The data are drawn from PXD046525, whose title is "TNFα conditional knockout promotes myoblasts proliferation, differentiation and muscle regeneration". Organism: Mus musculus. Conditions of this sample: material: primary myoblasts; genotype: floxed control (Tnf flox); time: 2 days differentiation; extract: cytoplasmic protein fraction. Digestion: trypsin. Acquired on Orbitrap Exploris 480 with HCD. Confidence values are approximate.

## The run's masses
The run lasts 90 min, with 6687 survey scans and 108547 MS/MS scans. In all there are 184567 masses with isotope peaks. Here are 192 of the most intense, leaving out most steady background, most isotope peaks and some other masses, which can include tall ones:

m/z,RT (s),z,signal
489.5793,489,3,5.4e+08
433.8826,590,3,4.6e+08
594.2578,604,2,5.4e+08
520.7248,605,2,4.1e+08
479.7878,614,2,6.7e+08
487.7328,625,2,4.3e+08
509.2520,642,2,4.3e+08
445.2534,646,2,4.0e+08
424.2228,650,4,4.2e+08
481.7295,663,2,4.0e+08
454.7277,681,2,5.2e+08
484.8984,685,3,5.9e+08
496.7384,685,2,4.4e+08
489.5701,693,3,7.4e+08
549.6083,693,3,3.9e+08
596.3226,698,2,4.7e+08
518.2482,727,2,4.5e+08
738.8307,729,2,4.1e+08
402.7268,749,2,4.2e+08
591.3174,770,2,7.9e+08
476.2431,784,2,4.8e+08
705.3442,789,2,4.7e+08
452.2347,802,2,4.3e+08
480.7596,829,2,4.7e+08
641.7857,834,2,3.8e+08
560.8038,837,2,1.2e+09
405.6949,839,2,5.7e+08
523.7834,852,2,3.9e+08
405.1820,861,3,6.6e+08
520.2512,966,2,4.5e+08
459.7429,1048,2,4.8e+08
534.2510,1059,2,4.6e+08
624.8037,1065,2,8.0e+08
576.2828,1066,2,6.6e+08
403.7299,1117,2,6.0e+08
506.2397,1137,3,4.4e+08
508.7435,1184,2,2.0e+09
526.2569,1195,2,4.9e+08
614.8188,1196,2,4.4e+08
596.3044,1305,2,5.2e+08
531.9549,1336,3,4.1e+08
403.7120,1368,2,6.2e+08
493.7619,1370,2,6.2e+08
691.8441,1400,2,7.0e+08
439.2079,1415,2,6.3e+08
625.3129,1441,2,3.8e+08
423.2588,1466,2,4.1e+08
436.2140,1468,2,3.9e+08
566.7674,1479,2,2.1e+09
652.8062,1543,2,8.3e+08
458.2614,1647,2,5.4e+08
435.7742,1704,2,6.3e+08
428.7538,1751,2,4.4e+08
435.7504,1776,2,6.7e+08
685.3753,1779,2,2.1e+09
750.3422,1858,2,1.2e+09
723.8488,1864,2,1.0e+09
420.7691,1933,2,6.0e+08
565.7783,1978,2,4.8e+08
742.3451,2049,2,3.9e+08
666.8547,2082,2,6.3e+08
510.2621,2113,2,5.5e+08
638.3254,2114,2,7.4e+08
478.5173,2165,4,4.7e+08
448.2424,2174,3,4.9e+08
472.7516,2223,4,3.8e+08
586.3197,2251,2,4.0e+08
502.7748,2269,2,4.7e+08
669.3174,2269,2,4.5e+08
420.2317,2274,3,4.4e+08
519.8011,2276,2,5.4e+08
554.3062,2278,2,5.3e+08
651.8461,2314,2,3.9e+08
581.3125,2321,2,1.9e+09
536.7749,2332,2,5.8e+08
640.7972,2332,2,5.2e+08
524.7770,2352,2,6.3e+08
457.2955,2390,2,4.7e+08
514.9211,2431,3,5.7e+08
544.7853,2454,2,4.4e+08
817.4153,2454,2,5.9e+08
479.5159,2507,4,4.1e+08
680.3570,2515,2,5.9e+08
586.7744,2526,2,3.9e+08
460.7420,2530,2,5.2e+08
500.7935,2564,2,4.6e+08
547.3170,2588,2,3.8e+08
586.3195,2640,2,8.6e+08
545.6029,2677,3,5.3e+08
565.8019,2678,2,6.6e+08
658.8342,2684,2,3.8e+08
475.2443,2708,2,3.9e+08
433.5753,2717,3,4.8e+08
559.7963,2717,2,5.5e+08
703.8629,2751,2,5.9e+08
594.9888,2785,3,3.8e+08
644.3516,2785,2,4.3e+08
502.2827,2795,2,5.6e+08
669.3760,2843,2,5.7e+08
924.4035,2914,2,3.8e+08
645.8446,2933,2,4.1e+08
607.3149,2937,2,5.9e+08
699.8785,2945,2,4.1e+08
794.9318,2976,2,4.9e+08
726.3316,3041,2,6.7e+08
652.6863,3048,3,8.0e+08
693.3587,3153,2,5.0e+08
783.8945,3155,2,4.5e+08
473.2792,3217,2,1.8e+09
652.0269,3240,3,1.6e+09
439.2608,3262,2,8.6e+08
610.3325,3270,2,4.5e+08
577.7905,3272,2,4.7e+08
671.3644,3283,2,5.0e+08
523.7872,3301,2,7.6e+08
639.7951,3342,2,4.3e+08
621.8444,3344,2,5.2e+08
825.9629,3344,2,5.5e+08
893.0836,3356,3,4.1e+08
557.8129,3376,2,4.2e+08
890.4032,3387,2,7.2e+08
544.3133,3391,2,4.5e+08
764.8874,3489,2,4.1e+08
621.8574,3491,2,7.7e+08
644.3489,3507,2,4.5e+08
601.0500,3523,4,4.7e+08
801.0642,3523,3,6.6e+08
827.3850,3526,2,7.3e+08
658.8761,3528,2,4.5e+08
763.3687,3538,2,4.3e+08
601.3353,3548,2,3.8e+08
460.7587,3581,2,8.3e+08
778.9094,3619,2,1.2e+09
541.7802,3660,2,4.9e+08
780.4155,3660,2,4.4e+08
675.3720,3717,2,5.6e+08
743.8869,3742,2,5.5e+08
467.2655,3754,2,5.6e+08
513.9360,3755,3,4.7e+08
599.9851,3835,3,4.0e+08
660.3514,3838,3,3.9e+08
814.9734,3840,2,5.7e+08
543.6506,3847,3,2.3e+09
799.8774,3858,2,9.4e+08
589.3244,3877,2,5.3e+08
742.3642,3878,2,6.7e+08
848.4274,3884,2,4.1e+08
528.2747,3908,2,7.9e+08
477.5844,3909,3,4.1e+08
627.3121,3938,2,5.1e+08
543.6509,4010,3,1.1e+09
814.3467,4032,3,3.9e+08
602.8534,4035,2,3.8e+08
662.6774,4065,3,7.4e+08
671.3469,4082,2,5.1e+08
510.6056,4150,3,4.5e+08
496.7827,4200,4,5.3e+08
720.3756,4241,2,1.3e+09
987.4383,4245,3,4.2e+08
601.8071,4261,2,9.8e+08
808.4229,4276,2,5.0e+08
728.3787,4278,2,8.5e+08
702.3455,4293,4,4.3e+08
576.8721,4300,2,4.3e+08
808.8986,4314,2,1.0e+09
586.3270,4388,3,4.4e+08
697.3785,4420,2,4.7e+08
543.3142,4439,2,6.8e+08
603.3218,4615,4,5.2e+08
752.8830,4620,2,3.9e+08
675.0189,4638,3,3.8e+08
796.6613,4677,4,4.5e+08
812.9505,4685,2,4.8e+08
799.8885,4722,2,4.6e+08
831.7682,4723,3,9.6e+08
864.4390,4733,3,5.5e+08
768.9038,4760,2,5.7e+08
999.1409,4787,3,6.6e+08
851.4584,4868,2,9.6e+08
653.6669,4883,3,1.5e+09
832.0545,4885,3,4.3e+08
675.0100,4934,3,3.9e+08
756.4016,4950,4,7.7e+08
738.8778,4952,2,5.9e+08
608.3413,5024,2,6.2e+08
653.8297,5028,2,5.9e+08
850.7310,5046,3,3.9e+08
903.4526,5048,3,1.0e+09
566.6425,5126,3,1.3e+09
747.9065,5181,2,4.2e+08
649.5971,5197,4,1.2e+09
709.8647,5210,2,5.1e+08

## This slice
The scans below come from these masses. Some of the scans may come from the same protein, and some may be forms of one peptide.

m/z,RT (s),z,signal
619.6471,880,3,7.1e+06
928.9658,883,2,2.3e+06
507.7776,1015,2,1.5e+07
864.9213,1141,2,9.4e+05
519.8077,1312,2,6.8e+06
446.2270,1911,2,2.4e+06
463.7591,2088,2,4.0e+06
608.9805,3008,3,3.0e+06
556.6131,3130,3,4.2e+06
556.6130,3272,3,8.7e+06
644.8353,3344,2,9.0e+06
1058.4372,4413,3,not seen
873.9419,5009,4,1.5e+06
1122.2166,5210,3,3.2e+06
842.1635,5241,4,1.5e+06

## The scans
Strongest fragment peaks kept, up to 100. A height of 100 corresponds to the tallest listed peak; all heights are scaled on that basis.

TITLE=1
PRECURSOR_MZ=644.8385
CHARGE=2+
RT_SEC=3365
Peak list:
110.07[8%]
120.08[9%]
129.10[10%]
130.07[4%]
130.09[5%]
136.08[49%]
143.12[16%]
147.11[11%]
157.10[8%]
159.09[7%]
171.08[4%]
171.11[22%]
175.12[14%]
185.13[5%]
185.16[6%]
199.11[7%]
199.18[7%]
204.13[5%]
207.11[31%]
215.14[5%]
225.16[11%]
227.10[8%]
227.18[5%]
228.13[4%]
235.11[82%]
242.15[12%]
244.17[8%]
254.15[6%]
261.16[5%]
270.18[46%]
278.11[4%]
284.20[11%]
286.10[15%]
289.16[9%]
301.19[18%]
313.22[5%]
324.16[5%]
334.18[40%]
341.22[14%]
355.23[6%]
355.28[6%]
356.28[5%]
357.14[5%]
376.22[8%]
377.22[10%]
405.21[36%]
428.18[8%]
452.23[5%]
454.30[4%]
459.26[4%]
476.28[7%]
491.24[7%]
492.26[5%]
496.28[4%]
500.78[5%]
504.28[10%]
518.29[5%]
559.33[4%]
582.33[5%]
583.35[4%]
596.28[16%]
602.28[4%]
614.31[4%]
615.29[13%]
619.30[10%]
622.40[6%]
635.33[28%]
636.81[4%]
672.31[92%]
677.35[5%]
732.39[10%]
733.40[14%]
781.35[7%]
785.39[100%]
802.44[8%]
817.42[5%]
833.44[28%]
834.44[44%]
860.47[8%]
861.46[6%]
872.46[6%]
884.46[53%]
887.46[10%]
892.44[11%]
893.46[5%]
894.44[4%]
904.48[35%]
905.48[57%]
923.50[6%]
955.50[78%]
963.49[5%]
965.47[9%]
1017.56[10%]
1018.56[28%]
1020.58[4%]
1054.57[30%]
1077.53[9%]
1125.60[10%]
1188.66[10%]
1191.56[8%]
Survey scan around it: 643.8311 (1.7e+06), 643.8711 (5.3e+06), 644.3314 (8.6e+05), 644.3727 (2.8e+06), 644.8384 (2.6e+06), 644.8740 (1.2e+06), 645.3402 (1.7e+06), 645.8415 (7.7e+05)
Fragment annotation: y1 +R at 175.12; y3 +YN at 452.23; y4 +Y at 615.29; y5 +G at 672.31; y6 +L at 785.39; y7 +V at 884.46; y8 +A at 955.50; y9 +V at 1054.57; y10 +A at 1125.60; b2 +YA at 235.11; b3 +V at 334.18; b4 +A at 405.21; b5 +V at 504.28; a2 at 207.11; a4 at 377.22; a5 at 476.28; AV-CO internal at 143.12; AV internal at 171.11; AVA internal at 242.15; YN internal at 278.11; AVL internal at 284.20; AVAV internal at 341.22; imm(Y) at 136.08
Top candidate: YAVAVLGYYNR
Estimated probability: 99%
Apparently also in the isolation window: VGLLATLQDTQK, 2+, precursor 643.87. Ions: y1 at 147.11; b2 at 157.10; b3 at 270.18; y3 at 376.22; b5 at 454.30; y4 at 491.24; y5 at 619.30; y6 at 732.39; y7 at 833.44; y8 at 904.48; y9 at 1017.56

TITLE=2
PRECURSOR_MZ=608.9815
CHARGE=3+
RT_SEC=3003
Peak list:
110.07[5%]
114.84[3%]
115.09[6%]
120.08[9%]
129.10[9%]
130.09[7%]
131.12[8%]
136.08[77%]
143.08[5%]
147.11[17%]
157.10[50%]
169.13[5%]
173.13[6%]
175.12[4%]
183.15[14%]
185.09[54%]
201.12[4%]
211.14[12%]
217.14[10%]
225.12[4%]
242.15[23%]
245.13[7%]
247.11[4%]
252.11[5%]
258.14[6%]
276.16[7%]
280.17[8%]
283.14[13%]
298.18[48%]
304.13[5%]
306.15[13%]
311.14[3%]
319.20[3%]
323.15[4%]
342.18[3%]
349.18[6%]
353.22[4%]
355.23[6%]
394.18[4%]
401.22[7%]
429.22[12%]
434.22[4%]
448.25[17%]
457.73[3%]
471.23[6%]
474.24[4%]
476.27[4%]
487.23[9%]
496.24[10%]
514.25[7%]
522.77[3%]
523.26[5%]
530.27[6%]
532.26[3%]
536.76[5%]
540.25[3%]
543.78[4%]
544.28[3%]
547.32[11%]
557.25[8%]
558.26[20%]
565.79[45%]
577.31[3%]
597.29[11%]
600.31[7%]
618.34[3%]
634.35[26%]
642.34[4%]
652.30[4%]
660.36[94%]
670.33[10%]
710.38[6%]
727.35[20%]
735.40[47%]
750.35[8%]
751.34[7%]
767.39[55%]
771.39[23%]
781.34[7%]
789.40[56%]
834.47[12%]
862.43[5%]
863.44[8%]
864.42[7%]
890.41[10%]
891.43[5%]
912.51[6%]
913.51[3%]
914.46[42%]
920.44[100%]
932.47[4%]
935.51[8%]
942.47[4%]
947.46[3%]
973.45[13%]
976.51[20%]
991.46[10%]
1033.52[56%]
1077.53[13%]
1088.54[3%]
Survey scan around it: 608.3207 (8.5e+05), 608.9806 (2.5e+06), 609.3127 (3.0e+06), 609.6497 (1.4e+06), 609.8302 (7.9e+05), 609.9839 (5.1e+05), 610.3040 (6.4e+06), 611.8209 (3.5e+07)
Fragment annotation: y1 +R at 175.12; y3 +SS at 349.18; y4 +V at 448.25; y5 +V at 547.32; y6 +S at 634.35; y7 +T at 735.40; y8 +V at 834.47; y9 +T at 935.51; b2 +NH at 252.11; b3 +A at 323.15; b4 +A at 394.18; b5 +Y at 557.25; b6 +L at 670.33; b7 +G at 727.35; b8 +Y at 890.41; b9 +T at 991.46; b9++ at 496.24; b9-H2O at 973.45; b9-H2O++ at 487.23; b10-H2O++ at 536.76; AAY internal at 306.15; imm(H) at 110.07; imm(Y) at 136.08
Top candidate: NHAAYLGYTVTSVVSSR
Estimated probability: 99%

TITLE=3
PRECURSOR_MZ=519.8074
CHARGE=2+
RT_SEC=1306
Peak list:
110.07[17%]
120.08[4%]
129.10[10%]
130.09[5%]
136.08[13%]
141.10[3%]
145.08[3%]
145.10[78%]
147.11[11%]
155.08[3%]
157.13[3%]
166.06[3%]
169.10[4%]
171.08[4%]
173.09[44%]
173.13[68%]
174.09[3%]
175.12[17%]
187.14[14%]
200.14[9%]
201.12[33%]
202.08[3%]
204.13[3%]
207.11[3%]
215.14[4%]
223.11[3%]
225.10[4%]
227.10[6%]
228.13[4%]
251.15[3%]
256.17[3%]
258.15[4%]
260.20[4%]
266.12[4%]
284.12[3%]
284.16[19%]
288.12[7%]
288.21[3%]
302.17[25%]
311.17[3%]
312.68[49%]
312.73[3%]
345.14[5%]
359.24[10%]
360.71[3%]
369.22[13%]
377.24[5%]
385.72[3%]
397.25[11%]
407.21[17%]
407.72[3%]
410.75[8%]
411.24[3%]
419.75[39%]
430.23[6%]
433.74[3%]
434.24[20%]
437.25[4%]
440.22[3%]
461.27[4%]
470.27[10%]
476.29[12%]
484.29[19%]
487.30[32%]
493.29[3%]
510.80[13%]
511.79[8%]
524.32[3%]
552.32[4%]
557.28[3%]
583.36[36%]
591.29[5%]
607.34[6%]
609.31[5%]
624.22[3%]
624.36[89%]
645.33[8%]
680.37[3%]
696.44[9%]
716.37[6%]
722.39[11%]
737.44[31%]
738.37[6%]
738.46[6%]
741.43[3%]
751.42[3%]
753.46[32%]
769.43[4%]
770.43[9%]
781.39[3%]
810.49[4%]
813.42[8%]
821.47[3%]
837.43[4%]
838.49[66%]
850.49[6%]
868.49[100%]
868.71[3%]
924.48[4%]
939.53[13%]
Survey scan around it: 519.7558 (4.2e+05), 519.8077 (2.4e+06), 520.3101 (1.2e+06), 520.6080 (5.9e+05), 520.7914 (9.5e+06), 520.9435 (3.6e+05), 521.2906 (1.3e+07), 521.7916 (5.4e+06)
Fragment annotation: y1 +R at 175.12; y2 +L at 288.21; y3 +A at 359.24; y4 +Q at 487.30; y5 +H at 624.36; y5++ at 312.68; y6 +I at 737.44; y6++ at 369.22; y7 +T at 838.49; y7++ at 419.75; y8++ +L at 476.29; b2 +SL at 201.12; b3 +T at 302.17; b5 +IH at 552.32; b6 +Q at 680.37; b7 +A at 751.42; y4-NH3 at 470.27; y6-NH3++ at 360.71; y7-NH3 at 821.47; y7-H2O++ at 410.75; b3-H2O at 284.16; a2 at 173.13; a5 at 524.32; parent-H2O++ at 510.80; LT-CO internal at 187.14; LT internal at 215.14; IH internal at 251.15; HQ internal at 266.12; imm(H) at 110.07
Top candidate: SLTIHQALR
Estimated probability: 99%
Apparently also in the isolation window: TADGIVSHLK, 2+, precursor 520.79. Ions: y1 at 147.11; b2 at 173.09; y2 at 260.20; b3 at 288.12; b4 at 345.14; y4 at 484.29; y5 at 583.36; y6 at 696.44; y7 at 753.46; b8 at 781.39; y8 at 868.49

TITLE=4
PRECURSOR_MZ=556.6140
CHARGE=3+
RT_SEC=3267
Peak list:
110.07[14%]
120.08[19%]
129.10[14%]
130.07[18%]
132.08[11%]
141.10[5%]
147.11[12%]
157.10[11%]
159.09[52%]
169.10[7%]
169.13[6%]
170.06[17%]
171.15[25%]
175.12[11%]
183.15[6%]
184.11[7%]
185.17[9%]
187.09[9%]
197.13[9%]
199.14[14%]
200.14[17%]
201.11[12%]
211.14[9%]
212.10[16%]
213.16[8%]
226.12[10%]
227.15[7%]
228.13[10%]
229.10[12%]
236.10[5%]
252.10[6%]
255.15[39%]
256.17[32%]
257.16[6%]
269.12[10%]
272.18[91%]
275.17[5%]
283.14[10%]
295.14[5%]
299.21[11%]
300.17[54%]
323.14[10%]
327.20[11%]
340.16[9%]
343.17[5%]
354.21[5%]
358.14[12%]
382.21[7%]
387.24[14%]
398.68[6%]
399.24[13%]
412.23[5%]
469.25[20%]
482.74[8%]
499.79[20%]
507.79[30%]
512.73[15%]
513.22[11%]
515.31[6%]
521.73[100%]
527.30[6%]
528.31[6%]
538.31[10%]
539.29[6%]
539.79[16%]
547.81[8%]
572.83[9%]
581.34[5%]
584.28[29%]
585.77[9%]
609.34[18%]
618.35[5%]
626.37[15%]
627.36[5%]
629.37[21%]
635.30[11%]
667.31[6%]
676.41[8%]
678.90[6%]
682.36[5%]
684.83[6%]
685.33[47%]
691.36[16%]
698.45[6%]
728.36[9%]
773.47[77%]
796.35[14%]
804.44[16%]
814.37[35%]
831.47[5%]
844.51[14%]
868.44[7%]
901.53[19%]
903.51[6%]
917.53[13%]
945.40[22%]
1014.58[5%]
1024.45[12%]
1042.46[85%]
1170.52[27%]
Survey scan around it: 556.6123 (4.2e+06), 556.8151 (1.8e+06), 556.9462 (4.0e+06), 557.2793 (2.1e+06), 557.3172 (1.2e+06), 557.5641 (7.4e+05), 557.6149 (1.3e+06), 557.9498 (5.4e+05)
Fragment annotation: y1 +K at 147.11; y2 +Q at 275.17; y3 +H at 412.23; y4 +G at 469.25; y5 +N(+0.98) at 584.28; y6 +T at 685.33; y6++ at 343.17; y7 +E at 814.37; y8 +M at 945.40; y9 +P at 1042.46; y9++ at 521.73; y11 +GA at 1170.52; y11++ at 585.77; y12++ +V at 635.30; y13++ +V at 684.83; b2 +WL at 300.17; b3 +V at 399.24; b6 +VGA at 626.37; y1-H2O at 129.10; y2-H2O at 257.16; y6-H2O at 667.31; y7-H2O at 796.35; y7-H2O++ at 398.68; y9-H2O at 1024.45; y9-H2O++ at 512.73; y9-NH3++ at 513.22; a2 at 272.18; AP-CO internal at 141.10; VG internal at 157.10; AP internal at 169.10; VV-CO internal at 171.15; LV-CO internal at 185.17; VV internal at 199.14; PM-CO internal at 201.11; LV internal at 213.16; GAP internal at 226.12; VGA internal at 228.13; PM internal at 229.10; VVG internal at 256.17; VVGA internal at 327.20; PME internal at 358.14; imm(H) at 110.07; imm(W) at 159.09
Top candidate: WLVVGAPMETN(+0.98)GHQK
Estimated probability: 99%

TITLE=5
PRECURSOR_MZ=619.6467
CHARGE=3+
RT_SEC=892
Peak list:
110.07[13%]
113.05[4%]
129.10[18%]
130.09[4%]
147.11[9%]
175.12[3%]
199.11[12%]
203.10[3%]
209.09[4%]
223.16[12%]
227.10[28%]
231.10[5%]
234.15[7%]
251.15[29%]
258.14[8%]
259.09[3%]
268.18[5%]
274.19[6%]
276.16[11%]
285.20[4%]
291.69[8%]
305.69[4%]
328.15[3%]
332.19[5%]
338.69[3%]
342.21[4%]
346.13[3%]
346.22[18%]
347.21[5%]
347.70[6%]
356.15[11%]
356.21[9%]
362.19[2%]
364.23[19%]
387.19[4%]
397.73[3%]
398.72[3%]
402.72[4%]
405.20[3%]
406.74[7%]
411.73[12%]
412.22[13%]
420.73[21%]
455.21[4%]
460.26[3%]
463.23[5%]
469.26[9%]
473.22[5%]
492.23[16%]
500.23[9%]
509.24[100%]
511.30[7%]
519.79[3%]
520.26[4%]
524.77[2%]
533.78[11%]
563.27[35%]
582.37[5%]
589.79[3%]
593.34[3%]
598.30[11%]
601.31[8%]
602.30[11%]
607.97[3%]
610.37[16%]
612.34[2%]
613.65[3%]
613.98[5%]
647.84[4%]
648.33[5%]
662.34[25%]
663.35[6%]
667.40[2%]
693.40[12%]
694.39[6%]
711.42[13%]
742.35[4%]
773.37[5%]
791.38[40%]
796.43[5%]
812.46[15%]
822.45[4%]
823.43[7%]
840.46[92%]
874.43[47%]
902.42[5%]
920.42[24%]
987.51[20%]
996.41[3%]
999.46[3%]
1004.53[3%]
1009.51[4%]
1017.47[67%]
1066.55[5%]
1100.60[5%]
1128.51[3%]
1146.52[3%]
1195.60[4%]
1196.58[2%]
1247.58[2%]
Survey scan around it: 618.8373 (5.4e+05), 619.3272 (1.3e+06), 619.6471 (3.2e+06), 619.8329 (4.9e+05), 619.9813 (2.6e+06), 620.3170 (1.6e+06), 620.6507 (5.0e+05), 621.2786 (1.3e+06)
Fragment annotation: y1 +K at 147.11; y2 +E at 276.16; y3 +E at 405.20; y3++ at 203.10; y4 +S at 492.23; y5 +A at 563.27; y6 +V at 662.34; y7 +E at 791.38; y8 +E at 920.42; y9 +P at 1017.47; y9++ at 509.24; y10 +E at 1146.52; b2 +KR at 285.20; b4 +PE at 511.30; b5 +V at 610.37; b5++ at 305.69; b6 +T at 711.42; b6++ at 356.21; b7 +E at 840.46; b7++ at 420.73; b8++ +P at 469.26; b9 +E at 1066.55; b9++ at 533.78; b10 +E at 1195.60; b10++ at 598.30; b11++ +V at 647.84; y1-H2O at 129.10; y1-NH3 at 130.09; y2-H2O at 258.14; y3-H2O at 387.19; y7-H2O at 773.37; y8-H2O at 902.42; y9-H2O at 999.46; y9-H2O++ at 500.23; y10-H2O at 1128.51; b2-NH3 at 268.18; b5-NH3 at 593.34; b6-H2O at 693.40; b6-NH3 at 694.39; b6-H2O++ at 347.21; b7-H2O at 822.45; b7-NH3 at 823.43; b7-H2O++ at 411.73; b7-NH3++ at 412.22; b8-H2O++ at 460.26; b9-H2O++ at 524.77; b10-NH3++ at 589.79; a5 at 582.37; a7 at 812.46; parent-H2O+++ at 613.65; PE-CO internal at 199.11; PE-H2O internal at 209.09; PE internal at 227.10; TE internal at 231.10; EE internal at 259.09; TEP internal at 328.15; SEE internal at 346.13; PEEV internal at 455.21; parent-H2O+++ 13C at 613.98; b11++ 13C at 648.33
Top candidate: KRPEVTEPEEVASEEK
Estimated probability: 99%
Apparently also in the isolation window: HLIPAANTGESK, 2+, precursor 619.33. Ions: y2 at 234.15; b2 at 251.15; b3 at 364.23; y9 at 874.43; y10 at 987.51; y11 at 1100.60

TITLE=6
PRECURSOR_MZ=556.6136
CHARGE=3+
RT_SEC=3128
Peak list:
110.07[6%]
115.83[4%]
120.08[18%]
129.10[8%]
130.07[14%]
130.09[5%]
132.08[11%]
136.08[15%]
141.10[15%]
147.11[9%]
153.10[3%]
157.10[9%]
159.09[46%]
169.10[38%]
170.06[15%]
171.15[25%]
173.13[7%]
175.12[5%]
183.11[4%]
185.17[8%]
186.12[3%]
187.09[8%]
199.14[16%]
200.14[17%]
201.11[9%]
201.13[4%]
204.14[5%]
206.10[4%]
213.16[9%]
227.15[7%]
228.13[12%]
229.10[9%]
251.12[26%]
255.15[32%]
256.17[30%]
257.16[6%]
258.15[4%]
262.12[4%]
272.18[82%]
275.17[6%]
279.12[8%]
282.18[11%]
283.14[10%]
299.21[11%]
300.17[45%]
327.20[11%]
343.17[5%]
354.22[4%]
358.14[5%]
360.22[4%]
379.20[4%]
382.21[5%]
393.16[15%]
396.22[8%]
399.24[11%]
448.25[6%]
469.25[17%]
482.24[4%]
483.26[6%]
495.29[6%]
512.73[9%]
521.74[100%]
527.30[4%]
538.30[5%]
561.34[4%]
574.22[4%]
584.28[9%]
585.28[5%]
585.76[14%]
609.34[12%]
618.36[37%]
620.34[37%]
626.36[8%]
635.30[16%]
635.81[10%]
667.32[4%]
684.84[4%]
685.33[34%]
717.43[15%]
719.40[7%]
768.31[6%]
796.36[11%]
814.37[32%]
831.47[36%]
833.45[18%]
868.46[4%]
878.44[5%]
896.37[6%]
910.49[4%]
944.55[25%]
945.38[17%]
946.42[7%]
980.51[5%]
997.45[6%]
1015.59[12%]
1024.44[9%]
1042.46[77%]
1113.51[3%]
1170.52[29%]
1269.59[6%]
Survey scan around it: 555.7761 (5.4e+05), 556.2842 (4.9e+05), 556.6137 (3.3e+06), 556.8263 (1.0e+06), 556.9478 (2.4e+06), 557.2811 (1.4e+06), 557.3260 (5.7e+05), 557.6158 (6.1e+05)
The same precursor as scan 4, but 2 min earlier. The peaks in common include that scan's y6++, y7, y9, y9++, y11, y11++, y12++ and y13++.
Fragment annotation: y1 +K at 147.11; y2 +Q at 275.17; y4 +GH at 469.25; y5 +N(+0.98) at 584.28; y6 +T at 685.33; y6++ at 343.17; y7 +E at 814.37; y9 +PM at 1042.46; y9++ at 521.74; y10 +A at 1113.51; y11 +G at 1170.52; y11++ at 585.76; y12 +V at 1269.59; y12++ at 635.30; y13++ +V at 684.84; b2 +WL at 300.17; b3 +V at 399.24; b6 +VGA at 626.36; y1-H2O at 129.10; y1-NH3 at 130.09; y2-NH3 at 258.15; y6-H2O at 667.32; y7-H2O at 796.36; y9-H2O at 1024.44; y9-H2O++ at 512.73; a2 at 272.18; AP-CO internal at 141.10; VG internal at 157.10; AP internal at 169.10; VV-CO internal at 171.15; LV-CO internal at 185.17; VV internal at 199.14; PM-CO internal at 201.11; LV internal at 213.16; VGA internal at 228.13; PM internal at 229.10; VVG internal at 256.17; VVGA internal at 327.20; PME internal at 358.14; PMETN(+0.98) internal at 574.22; imm(H) at 110.07; imm(W) at 159.09
Top candidate: WLVVGAPMETN(+0.98)GHQK
Estimated probability: 99%

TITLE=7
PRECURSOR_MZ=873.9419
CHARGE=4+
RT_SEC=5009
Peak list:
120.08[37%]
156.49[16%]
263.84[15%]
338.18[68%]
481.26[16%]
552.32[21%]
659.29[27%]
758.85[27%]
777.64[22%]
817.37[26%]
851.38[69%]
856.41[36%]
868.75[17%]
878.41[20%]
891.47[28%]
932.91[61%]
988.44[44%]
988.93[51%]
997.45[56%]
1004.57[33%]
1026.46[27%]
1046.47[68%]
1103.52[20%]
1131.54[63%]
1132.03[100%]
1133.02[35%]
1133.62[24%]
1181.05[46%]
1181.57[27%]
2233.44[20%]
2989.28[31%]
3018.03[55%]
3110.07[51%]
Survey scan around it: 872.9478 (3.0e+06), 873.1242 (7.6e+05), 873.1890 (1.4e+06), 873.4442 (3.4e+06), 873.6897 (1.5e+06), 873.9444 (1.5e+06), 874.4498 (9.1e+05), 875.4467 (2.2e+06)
Fragment annotation: y2 +YR at 338.18; y14++ at 851.38; y15++ +Y at 932.91; y17++ +VQ at 1046.47; y19++ +GI at 1131.54; y20++ +V at 1181.05; b4 at 552.32; b8 at 891.47; b9 +I at 1004.57; y16-NH3++ at 988.44; imm(F) at 120.08; y19++ 13C at 1132.03
Top candidate: KFYIGPGQIQVGIVQYGEDAVHEFHLNDYR
Estimated probability: 90%

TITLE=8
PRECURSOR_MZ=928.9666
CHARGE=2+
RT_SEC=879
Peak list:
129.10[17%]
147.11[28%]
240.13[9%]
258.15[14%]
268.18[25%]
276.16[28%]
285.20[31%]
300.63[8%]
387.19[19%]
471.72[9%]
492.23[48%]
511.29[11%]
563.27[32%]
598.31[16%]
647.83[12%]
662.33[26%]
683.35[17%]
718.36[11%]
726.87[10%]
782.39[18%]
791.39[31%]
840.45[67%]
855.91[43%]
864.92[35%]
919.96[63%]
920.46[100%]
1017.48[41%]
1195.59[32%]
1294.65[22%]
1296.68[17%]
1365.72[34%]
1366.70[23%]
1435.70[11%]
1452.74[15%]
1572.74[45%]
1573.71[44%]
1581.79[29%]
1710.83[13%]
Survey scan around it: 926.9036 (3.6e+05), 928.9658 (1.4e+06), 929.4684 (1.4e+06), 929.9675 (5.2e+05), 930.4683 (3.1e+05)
The same neutral mass as scan 5, at another charge and at about the same time. Shared peaks include scan 5's b11++, y1, y2, y4, y5, y6, y7 and y9.
Fragment annotation: y1 +K at 147.11; y2 +E at 276.16; y4 +SE at 492.23; y5 +A at 563.27; y6 +V at 662.33; y7 +E at 791.39; y9 +PE at 1017.48; y14 at 1572.74; y15++ +R at 864.92; b2 +KR at 285.20; b4 +PE at 511.29; b7 +VTE at 840.45; b10 +PEE at 1195.59; b10++ at 598.31; b11 +V at 1294.65; b11++ at 647.83; b12 +A at 1365.72; b12++ at 683.35; b13 +S at 1452.74; b13++ at 726.87; b14 +E at 1581.79; b15 +E at 1710.83; b15++ at 855.91; y1-H2O at 129.10; y2-H2O at 258.15; y3-H2O at 387.19; b2-NH3 at 268.18; b13-NH3 at 1435.70; b13-NH3++ at 718.36; b14-H2O++ at 782.39; parent-H2O++ at 919.96; parent-NH3++ at 920.46
Top candidate: KRPEVTEPEEVASEEK
Estimated probability: 99%

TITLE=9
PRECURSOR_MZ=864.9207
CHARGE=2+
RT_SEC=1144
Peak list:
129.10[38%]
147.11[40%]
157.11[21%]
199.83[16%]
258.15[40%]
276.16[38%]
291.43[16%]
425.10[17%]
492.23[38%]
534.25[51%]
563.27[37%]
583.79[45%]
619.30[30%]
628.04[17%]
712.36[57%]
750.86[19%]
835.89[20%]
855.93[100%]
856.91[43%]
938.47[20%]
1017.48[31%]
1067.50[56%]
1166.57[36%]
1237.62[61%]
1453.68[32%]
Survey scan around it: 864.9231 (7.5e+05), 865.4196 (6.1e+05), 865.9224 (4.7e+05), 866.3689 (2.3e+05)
Relative to scan 5, the neutral mass is about 128.09 Da lighter. Shared peaks include that scan's y1, y2, y4, y5 and y9. Shifted by that mass, divided by the ion's charge: scan 5's b7 to 712.36 (b6 here), b9 to 938.47 (b8 here), b10 to 1067.50 (b9 here), b10++ to 534.25 (b9++ here), b11++ to 583.79 (b10++ here).
Fragment annotation: y1 +K at 147.11; y2 +E at 276.16; y4 +SE at 492.23; y5 +A at 563.27; y9 at 1017.48; b6 at 712.36; b8 +PE at 938.47; b9 +E at 1067.50; b9++ at 534.25; b10 +V at 1166.57; b10++ at 583.79; b11 +A at 1237.62; b11++ at 619.30; b13 +SE at 1453.68; y1-H2O at 129.10; y2-H2O at 258.15; parent-H2O++ at 855.93
Top candidate: RPEVTEPEEVASEEK
Estimated probability: 99%

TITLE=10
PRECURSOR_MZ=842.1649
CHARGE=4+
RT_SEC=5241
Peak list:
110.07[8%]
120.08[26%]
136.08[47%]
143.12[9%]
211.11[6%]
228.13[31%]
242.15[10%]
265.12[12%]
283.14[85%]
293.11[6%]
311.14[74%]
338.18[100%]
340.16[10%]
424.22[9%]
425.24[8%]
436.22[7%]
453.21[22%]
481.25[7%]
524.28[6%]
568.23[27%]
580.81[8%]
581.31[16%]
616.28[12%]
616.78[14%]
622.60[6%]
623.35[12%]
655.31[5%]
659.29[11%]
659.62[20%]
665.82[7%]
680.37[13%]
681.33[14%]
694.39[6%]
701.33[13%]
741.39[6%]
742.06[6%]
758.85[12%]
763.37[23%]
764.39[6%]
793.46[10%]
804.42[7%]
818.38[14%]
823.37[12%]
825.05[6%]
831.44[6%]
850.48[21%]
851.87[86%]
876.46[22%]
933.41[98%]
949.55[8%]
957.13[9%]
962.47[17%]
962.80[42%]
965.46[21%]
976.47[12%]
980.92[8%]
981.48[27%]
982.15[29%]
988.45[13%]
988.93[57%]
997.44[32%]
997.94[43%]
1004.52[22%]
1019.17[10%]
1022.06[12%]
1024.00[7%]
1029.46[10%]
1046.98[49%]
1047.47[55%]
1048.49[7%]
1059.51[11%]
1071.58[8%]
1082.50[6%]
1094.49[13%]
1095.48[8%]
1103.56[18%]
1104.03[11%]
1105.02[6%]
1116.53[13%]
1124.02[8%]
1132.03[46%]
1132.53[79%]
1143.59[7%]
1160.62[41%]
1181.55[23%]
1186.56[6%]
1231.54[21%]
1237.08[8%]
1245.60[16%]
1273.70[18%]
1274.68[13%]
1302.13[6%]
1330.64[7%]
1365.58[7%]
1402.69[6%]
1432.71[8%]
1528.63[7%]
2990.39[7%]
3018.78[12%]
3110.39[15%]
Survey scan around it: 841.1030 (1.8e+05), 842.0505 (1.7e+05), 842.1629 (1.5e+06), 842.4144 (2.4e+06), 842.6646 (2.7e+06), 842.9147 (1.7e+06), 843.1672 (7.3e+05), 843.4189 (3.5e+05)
Fragment annotation: y2 +YR at 338.18; y3 +D at 453.21; y4 +N(+0.98) at 568.23; y5 +L at 681.33; y6 +H at 818.38; y7 +F at 965.46; y8 +E at 1094.49; y9 +H at 1231.54; y9++ at 616.28; y10 +V at 1330.64; y10++ at 665.82; y11++ +A at 701.33; y12++ +D at 758.85; y13++ +E at 823.37; y14++ +G at 851.87; y15++ +Y at 933.41; y15+++ at 622.60; y16++ +Q at 997.44; y17++ +V at 1046.98; y19++ +GI at 1132.03; y20++ +V at 1181.55; y21++ +Q at 1245.60; y22++ +I at 1302.13; y25+++ +PGQ at 962.47; y26+++ +G at 981.48; y27+++ +I at 1019.17; b2 +FY at 311.14; b3 +I at 424.22; b4 +G at 481.25; b7 +PGQ at 763.37; b8 +I at 876.46; b9 +Q at 1004.52; b11 +VG at 1160.62; b12 +I at 1273.70; y16-H2O++ at 988.45; y16-NH3++ at 988.93; y21-NH3++ at 1237.08; b11-NH3 at 1143.59; a2 at 283.14; QV internal at 228.13; QI internal at 242.15; PGQIQ internal at 524.28; PGQIQV internal at 623.35; imm(H) at 110.07; imm(F) at 120.08; imm(Y) at 136.08; y9++ 13C at 616.78; y25+++ 13C at 962.80; y16++ 13C at 997.94; y19++ 13C at 1132.53
Top candidate: FYIGPGQIQVGIVQYGEDAVHEFHLN(+0.98)DYR
Estimated probability: 99%

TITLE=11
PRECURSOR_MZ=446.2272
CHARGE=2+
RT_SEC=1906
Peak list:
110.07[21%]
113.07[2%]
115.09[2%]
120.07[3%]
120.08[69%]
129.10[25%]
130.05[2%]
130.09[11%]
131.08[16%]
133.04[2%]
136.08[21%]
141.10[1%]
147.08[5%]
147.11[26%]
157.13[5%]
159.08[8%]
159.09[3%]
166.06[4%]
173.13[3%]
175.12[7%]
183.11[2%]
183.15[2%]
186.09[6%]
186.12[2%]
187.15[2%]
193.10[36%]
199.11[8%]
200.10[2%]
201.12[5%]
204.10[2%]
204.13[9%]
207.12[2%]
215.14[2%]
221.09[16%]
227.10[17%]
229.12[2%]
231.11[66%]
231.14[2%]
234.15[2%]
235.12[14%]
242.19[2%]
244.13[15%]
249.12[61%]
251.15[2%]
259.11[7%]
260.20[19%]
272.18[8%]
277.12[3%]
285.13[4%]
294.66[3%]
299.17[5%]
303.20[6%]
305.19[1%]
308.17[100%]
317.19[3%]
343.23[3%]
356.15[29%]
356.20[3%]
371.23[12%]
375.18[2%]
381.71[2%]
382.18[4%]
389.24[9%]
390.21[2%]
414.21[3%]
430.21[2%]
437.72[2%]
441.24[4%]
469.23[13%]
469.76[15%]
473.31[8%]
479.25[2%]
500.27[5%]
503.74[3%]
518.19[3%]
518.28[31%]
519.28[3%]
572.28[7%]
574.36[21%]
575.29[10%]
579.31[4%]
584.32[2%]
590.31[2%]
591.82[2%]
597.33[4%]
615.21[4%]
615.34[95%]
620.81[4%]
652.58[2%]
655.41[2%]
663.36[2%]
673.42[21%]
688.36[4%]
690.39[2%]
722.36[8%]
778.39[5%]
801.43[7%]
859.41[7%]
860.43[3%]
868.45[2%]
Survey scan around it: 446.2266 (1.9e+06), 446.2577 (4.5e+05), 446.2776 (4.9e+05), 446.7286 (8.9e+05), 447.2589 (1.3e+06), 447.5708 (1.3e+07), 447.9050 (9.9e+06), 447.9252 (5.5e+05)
Fragment annotation: y1 +K at 147.11; y2 +L at 260.20; y3 +E at 389.24; y4 +E at 518.28; y5 +P at 615.34; y5++ at 308.17; y6++ +F at 381.71; b2 +EF at 277.12; y1-H2O at 129.10; y1-NH3 at 130.09; y2-H2O at 242.19; y3-H2O at 371.23; y4-H2O at 500.27; y5-H2O at 597.33; y5-H2O++ at 299.17; b2-H2O at 259.11; a2 at 249.12; parent-NH3++ at 437.72; PE-CO internal at 199.11; PE internal at 227.10; PEE internal at 356.15; PEEL internal at 469.23; imm(F) at 120.08
Top candidate: EFPEELK
Estimated probability: 99%

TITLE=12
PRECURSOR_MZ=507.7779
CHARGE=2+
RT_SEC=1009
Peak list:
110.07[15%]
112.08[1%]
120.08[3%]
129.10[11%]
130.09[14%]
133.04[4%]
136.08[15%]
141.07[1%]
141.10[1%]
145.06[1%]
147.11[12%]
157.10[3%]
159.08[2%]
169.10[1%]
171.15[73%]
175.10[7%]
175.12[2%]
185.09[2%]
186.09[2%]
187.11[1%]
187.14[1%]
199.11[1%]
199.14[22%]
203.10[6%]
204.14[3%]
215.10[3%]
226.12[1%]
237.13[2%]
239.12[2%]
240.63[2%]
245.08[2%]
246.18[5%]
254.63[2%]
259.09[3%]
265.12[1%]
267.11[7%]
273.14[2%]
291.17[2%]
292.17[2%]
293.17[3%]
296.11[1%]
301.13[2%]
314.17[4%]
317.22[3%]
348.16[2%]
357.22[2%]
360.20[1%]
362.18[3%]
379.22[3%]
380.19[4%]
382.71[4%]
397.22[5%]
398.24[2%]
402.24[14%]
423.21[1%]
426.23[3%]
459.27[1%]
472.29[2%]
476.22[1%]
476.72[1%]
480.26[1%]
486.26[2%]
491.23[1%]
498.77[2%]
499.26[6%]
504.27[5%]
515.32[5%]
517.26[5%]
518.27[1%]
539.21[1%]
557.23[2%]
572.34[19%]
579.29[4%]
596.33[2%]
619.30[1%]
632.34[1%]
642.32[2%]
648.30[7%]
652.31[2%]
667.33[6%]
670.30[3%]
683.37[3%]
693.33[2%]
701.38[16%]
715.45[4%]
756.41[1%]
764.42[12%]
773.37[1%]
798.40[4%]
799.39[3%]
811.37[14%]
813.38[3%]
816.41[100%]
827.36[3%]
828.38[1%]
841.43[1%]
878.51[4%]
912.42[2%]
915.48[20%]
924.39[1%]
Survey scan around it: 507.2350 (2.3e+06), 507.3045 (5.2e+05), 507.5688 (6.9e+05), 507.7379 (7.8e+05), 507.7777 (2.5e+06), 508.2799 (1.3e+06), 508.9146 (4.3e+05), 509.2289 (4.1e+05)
Fragment annotation: y1 +K at 147.11; y3 +GI at 317.22; y5 +PT at 515.32; y6 +G at 572.34; y7 +E at 701.38; y8 +D at 816.41; y9 +V at 915.48; b2 +VV at 199.14; b3 +D at 314.17; y1-H2O at 129.10; y1-NH3 at 130.09; y7-H2O at 683.37; y8-H2O at 798.40; y8-NH3 at 799.39; a2 at 171.15; parent-H2O++ at 498.77; parent-NH3++ at 499.26; TG-H2O internal at 141.07; TG internal at 159.08; VD-CO internal at 187.11; PT internal at 199.11; VD internal at 215.10; DE internal at 245.08
Top candidate: VVDEGPTGIK
Estimated probability: 99%

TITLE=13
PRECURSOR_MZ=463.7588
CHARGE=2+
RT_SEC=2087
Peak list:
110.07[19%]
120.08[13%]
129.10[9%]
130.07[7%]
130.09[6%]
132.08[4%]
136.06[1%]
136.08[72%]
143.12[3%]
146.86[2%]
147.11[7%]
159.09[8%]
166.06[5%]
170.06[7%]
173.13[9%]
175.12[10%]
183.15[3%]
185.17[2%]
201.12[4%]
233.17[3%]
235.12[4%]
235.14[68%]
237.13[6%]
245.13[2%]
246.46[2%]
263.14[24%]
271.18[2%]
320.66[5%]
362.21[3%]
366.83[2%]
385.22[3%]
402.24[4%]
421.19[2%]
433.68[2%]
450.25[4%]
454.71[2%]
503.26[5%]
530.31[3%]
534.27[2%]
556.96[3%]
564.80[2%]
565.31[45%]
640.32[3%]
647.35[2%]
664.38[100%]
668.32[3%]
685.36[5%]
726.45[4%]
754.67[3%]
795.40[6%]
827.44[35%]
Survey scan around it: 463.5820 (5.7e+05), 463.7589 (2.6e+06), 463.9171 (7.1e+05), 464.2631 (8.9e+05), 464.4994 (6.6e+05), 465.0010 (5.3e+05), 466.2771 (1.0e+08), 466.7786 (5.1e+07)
Fragment annotation: y1 +R at 175.12; y3 +NL at 402.24; y4 +Y at 565.31; y5 +V at 664.38; y6 +Y at 827.44; b2 +VY at 263.14; b3 +V at 362.21; y2-NH3 at 271.18; y3-NH3 at 385.22; y5-NH3 at 647.35; b2-H2O at 245.13; a2 at 235.14; imm(Y) at 136.08
Top candidate: VYVYNLR
Estimated probability: 98%

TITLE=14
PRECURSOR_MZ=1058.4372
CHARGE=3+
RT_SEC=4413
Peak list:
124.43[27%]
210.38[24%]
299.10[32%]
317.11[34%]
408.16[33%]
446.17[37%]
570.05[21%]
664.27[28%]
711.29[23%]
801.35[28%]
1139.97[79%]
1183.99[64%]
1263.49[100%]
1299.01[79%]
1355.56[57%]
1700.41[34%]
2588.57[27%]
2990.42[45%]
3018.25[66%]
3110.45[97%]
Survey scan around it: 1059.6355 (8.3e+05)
Fragment annotation: y6 at 711.29; y19++ at 1139.97; y21++ +C(+57.02)S at 1263.49; y22++ +A at 1299.01; y23++ +L at 1355.56; b3 +DNS at 317.11
Top candidate: DNSFLAC(+57.02)SPLWSHEC(+57.02)GSSYYTTGMC(+57.02)SR
Estimated probability: 60%

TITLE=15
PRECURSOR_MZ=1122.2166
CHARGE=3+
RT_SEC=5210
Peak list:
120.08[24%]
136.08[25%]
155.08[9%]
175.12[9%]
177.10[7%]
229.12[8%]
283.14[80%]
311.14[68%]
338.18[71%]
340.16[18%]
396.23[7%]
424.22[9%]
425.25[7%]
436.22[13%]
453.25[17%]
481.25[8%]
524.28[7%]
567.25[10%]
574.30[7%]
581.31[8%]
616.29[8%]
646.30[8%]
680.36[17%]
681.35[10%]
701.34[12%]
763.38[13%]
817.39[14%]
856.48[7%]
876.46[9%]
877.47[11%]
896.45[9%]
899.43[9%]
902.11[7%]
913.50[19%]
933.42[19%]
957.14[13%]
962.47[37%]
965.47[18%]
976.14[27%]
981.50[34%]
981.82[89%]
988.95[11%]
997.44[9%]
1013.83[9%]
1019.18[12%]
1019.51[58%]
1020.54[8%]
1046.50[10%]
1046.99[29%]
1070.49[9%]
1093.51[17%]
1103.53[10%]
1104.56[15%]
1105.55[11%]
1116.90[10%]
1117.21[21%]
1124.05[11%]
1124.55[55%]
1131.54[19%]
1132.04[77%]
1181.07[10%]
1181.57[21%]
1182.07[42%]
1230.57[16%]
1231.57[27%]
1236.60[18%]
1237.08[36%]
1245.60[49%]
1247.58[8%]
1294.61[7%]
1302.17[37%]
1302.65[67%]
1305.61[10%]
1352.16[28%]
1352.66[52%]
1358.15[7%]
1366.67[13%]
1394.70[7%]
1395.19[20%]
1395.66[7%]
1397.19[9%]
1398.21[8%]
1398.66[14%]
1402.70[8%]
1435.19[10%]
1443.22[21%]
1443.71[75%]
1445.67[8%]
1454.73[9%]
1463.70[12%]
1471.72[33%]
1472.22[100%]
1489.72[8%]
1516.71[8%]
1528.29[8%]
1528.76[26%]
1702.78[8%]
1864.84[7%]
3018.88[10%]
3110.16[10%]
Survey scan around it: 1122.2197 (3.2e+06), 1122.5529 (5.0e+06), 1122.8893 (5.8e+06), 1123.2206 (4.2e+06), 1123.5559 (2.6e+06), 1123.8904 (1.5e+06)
Against scan 10, this peptide measures about 1.00 Da lighter. Recurring here: scan 10's b2, b3, b4, b7, b8 and y2. Moved by the same mass, divided by the ion's charge: scan 10's y6 to 817.39, y8 to 1093.51, y19++ to 1131.54, y20++ to 1181.07.
Fragment annotation: y1 +R at 175.12; y2 +Y at 338.18; y4 +ND at 567.25; y6 +HL at 817.39; y8 +EF at 1093.51; y9 +H at 1230.57; y15 at 1864.84; y19++ at 1131.54; y20++ +V at 1181.07; b2 +FY at 311.14; b3 +I at 424.22; b4 +G at 481.25; b7 +PGQ at 763.38; b8 +I at 876.46; y21-NH3++ at 1236.60; a2 at 283.14; a3 at 396.23; a4 at 453.25; PGQIQ internal at 524.28; imm(F) at 120.08; imm(Y) at 136.08; y20++ 13C at 1181.57; y20++ 13C2 at 1182.07
Top candidate: FYIGPGQIQVGIVQYGEDAVHEFHLNDYR
Estimated probability: 99%

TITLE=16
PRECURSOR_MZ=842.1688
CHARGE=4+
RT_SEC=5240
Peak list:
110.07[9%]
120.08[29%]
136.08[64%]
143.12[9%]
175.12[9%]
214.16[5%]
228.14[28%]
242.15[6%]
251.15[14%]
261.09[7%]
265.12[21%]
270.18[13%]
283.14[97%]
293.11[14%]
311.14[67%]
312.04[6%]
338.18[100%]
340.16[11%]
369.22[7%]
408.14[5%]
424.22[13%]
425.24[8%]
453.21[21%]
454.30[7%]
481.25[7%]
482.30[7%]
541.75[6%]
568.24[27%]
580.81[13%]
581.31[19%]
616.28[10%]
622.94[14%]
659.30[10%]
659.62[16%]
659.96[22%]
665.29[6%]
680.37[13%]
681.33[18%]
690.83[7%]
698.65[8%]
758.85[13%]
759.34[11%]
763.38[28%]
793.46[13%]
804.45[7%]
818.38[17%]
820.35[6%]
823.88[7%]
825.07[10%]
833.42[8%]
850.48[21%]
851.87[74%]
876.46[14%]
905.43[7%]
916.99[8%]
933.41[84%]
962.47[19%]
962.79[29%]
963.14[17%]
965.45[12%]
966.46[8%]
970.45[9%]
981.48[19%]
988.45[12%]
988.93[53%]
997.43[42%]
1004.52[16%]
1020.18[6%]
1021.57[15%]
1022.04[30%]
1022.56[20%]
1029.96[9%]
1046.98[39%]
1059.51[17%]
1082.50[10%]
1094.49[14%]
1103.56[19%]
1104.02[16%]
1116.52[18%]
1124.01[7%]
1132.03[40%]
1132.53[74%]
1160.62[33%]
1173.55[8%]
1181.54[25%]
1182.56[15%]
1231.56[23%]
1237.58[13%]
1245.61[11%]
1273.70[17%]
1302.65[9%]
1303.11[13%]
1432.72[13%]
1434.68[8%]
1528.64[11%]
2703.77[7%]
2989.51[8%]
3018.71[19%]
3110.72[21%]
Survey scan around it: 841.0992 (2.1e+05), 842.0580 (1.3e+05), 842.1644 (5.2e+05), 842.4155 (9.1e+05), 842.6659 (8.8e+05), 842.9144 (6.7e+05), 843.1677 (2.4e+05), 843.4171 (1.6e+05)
Same precursor as scan 10 and at about the same time. Shared peaks include that scan's y15++, y16++, y17++, y19++, y20++, y21++, y25+++ and y26+++.
Fragment annotation: y1 +R at 175.12; y2 +Y at 338.18; y3 +D at 453.21; y4 +N(+0.98) at 568.24; y5 +L at 681.33; y6 +H at 818.38; y7 +F at 965.45; y8 +E at 1094.49; y9 +H at 1231.56; y9++ at 616.28; y12++ +DAV at 758.85; y14++ +GE at 851.87; y15++ +Y at 933.41; y16++ +Q at 997.43; y16+++ at 665.29; y17++ +V at 1046.98; y19++ +GI at 1132.03; y20++ +V at 1181.54; y21++ +Q at 1245.61; y25+++ at 962.47; y26+++ +G at 981.48; b2 +FY at 311.14; b3 +I at 424.22; b4 +G at 481.25; b7 +PGQ at 763.38; b8 +I at 876.46; b9 +Q at 1004.52; b11 +VG at 1160.62; b12 +I at 1273.70; y16-H2O++ at 988.45; y16-NH3++ at 988.93; y25-NH3++ at 1434.68; a2 at 283.14; QI-CO internal at 214.16; QV internal at 228.14; QI internal at 242.15; HL internal at 251.15; VGI internal at 270.18; GPGQ internal at 340.16; imm(H) at 110.07; imm(F) at 120.08; imm(Y) at 136.08; y19++ 13C at 1132.53
Top candidate: FYIGPGQIQVGIVQYGEDAVHEFHLN(+0.98)DYR
Estimated probability: 90%

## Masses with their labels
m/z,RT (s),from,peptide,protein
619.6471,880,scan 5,KRPEVTEPEEVASEEK,Slc16a3
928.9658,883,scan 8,KRPEVTEPEEVASEEK,Slc16a3
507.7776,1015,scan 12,VVDEGPTGIK,Slc16a3
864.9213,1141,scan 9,RPEVTEPEEVASEEK,Slc16a3
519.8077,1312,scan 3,SLTIHQALR,Itga11
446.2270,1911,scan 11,EFPEELK,Itga11
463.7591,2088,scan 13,VYVYNLR,Itga11
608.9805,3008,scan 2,NHAAYLGYTVTSVVSSR,Itga11
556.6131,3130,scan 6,WLVVGAPMETN(+0.98)GHQK,Itga11
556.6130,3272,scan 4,WLVVGAPMETN(+0.98)GHQK,Itga11
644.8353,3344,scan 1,YAVAVLGYYNR,Itga11
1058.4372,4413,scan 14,DNSFLAC(+57.02)SPLWSHEC(+57.02)GSSYYTTGMC(+57.02)SR (uncertain),"Itga11, if the peptide is right"
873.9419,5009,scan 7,KFYIGPGQIQVGIVQYGEDAVHEFHLNDYR,Itga11
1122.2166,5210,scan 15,FYIGPGQIQVGIVQYGEDAVHEFHLNDYR,Itga11
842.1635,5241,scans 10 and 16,FYIGPGQIQVGIVQYGEDAVHEFHLN(+0.98)DYR,Itga11

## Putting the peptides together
- Scans 1, 2, 3, 4, 6, 7, 10, 11, 13, 15 and 16: 8 peptides of Integrin alpha-11 (Itga11, P61622). These scans cover residues 55-69, 191-220, 295-305, 413-436, 464-472 and 515-521 of its 1188 residues. Scan 14 may belong here too.
- Scans 5, 8, 9 and 12: 3 peptides of Monocarboxylate transporter 4 (Slc16a3, P57787). These scans cover residues 5-14 and 418-433 of its 470 residues.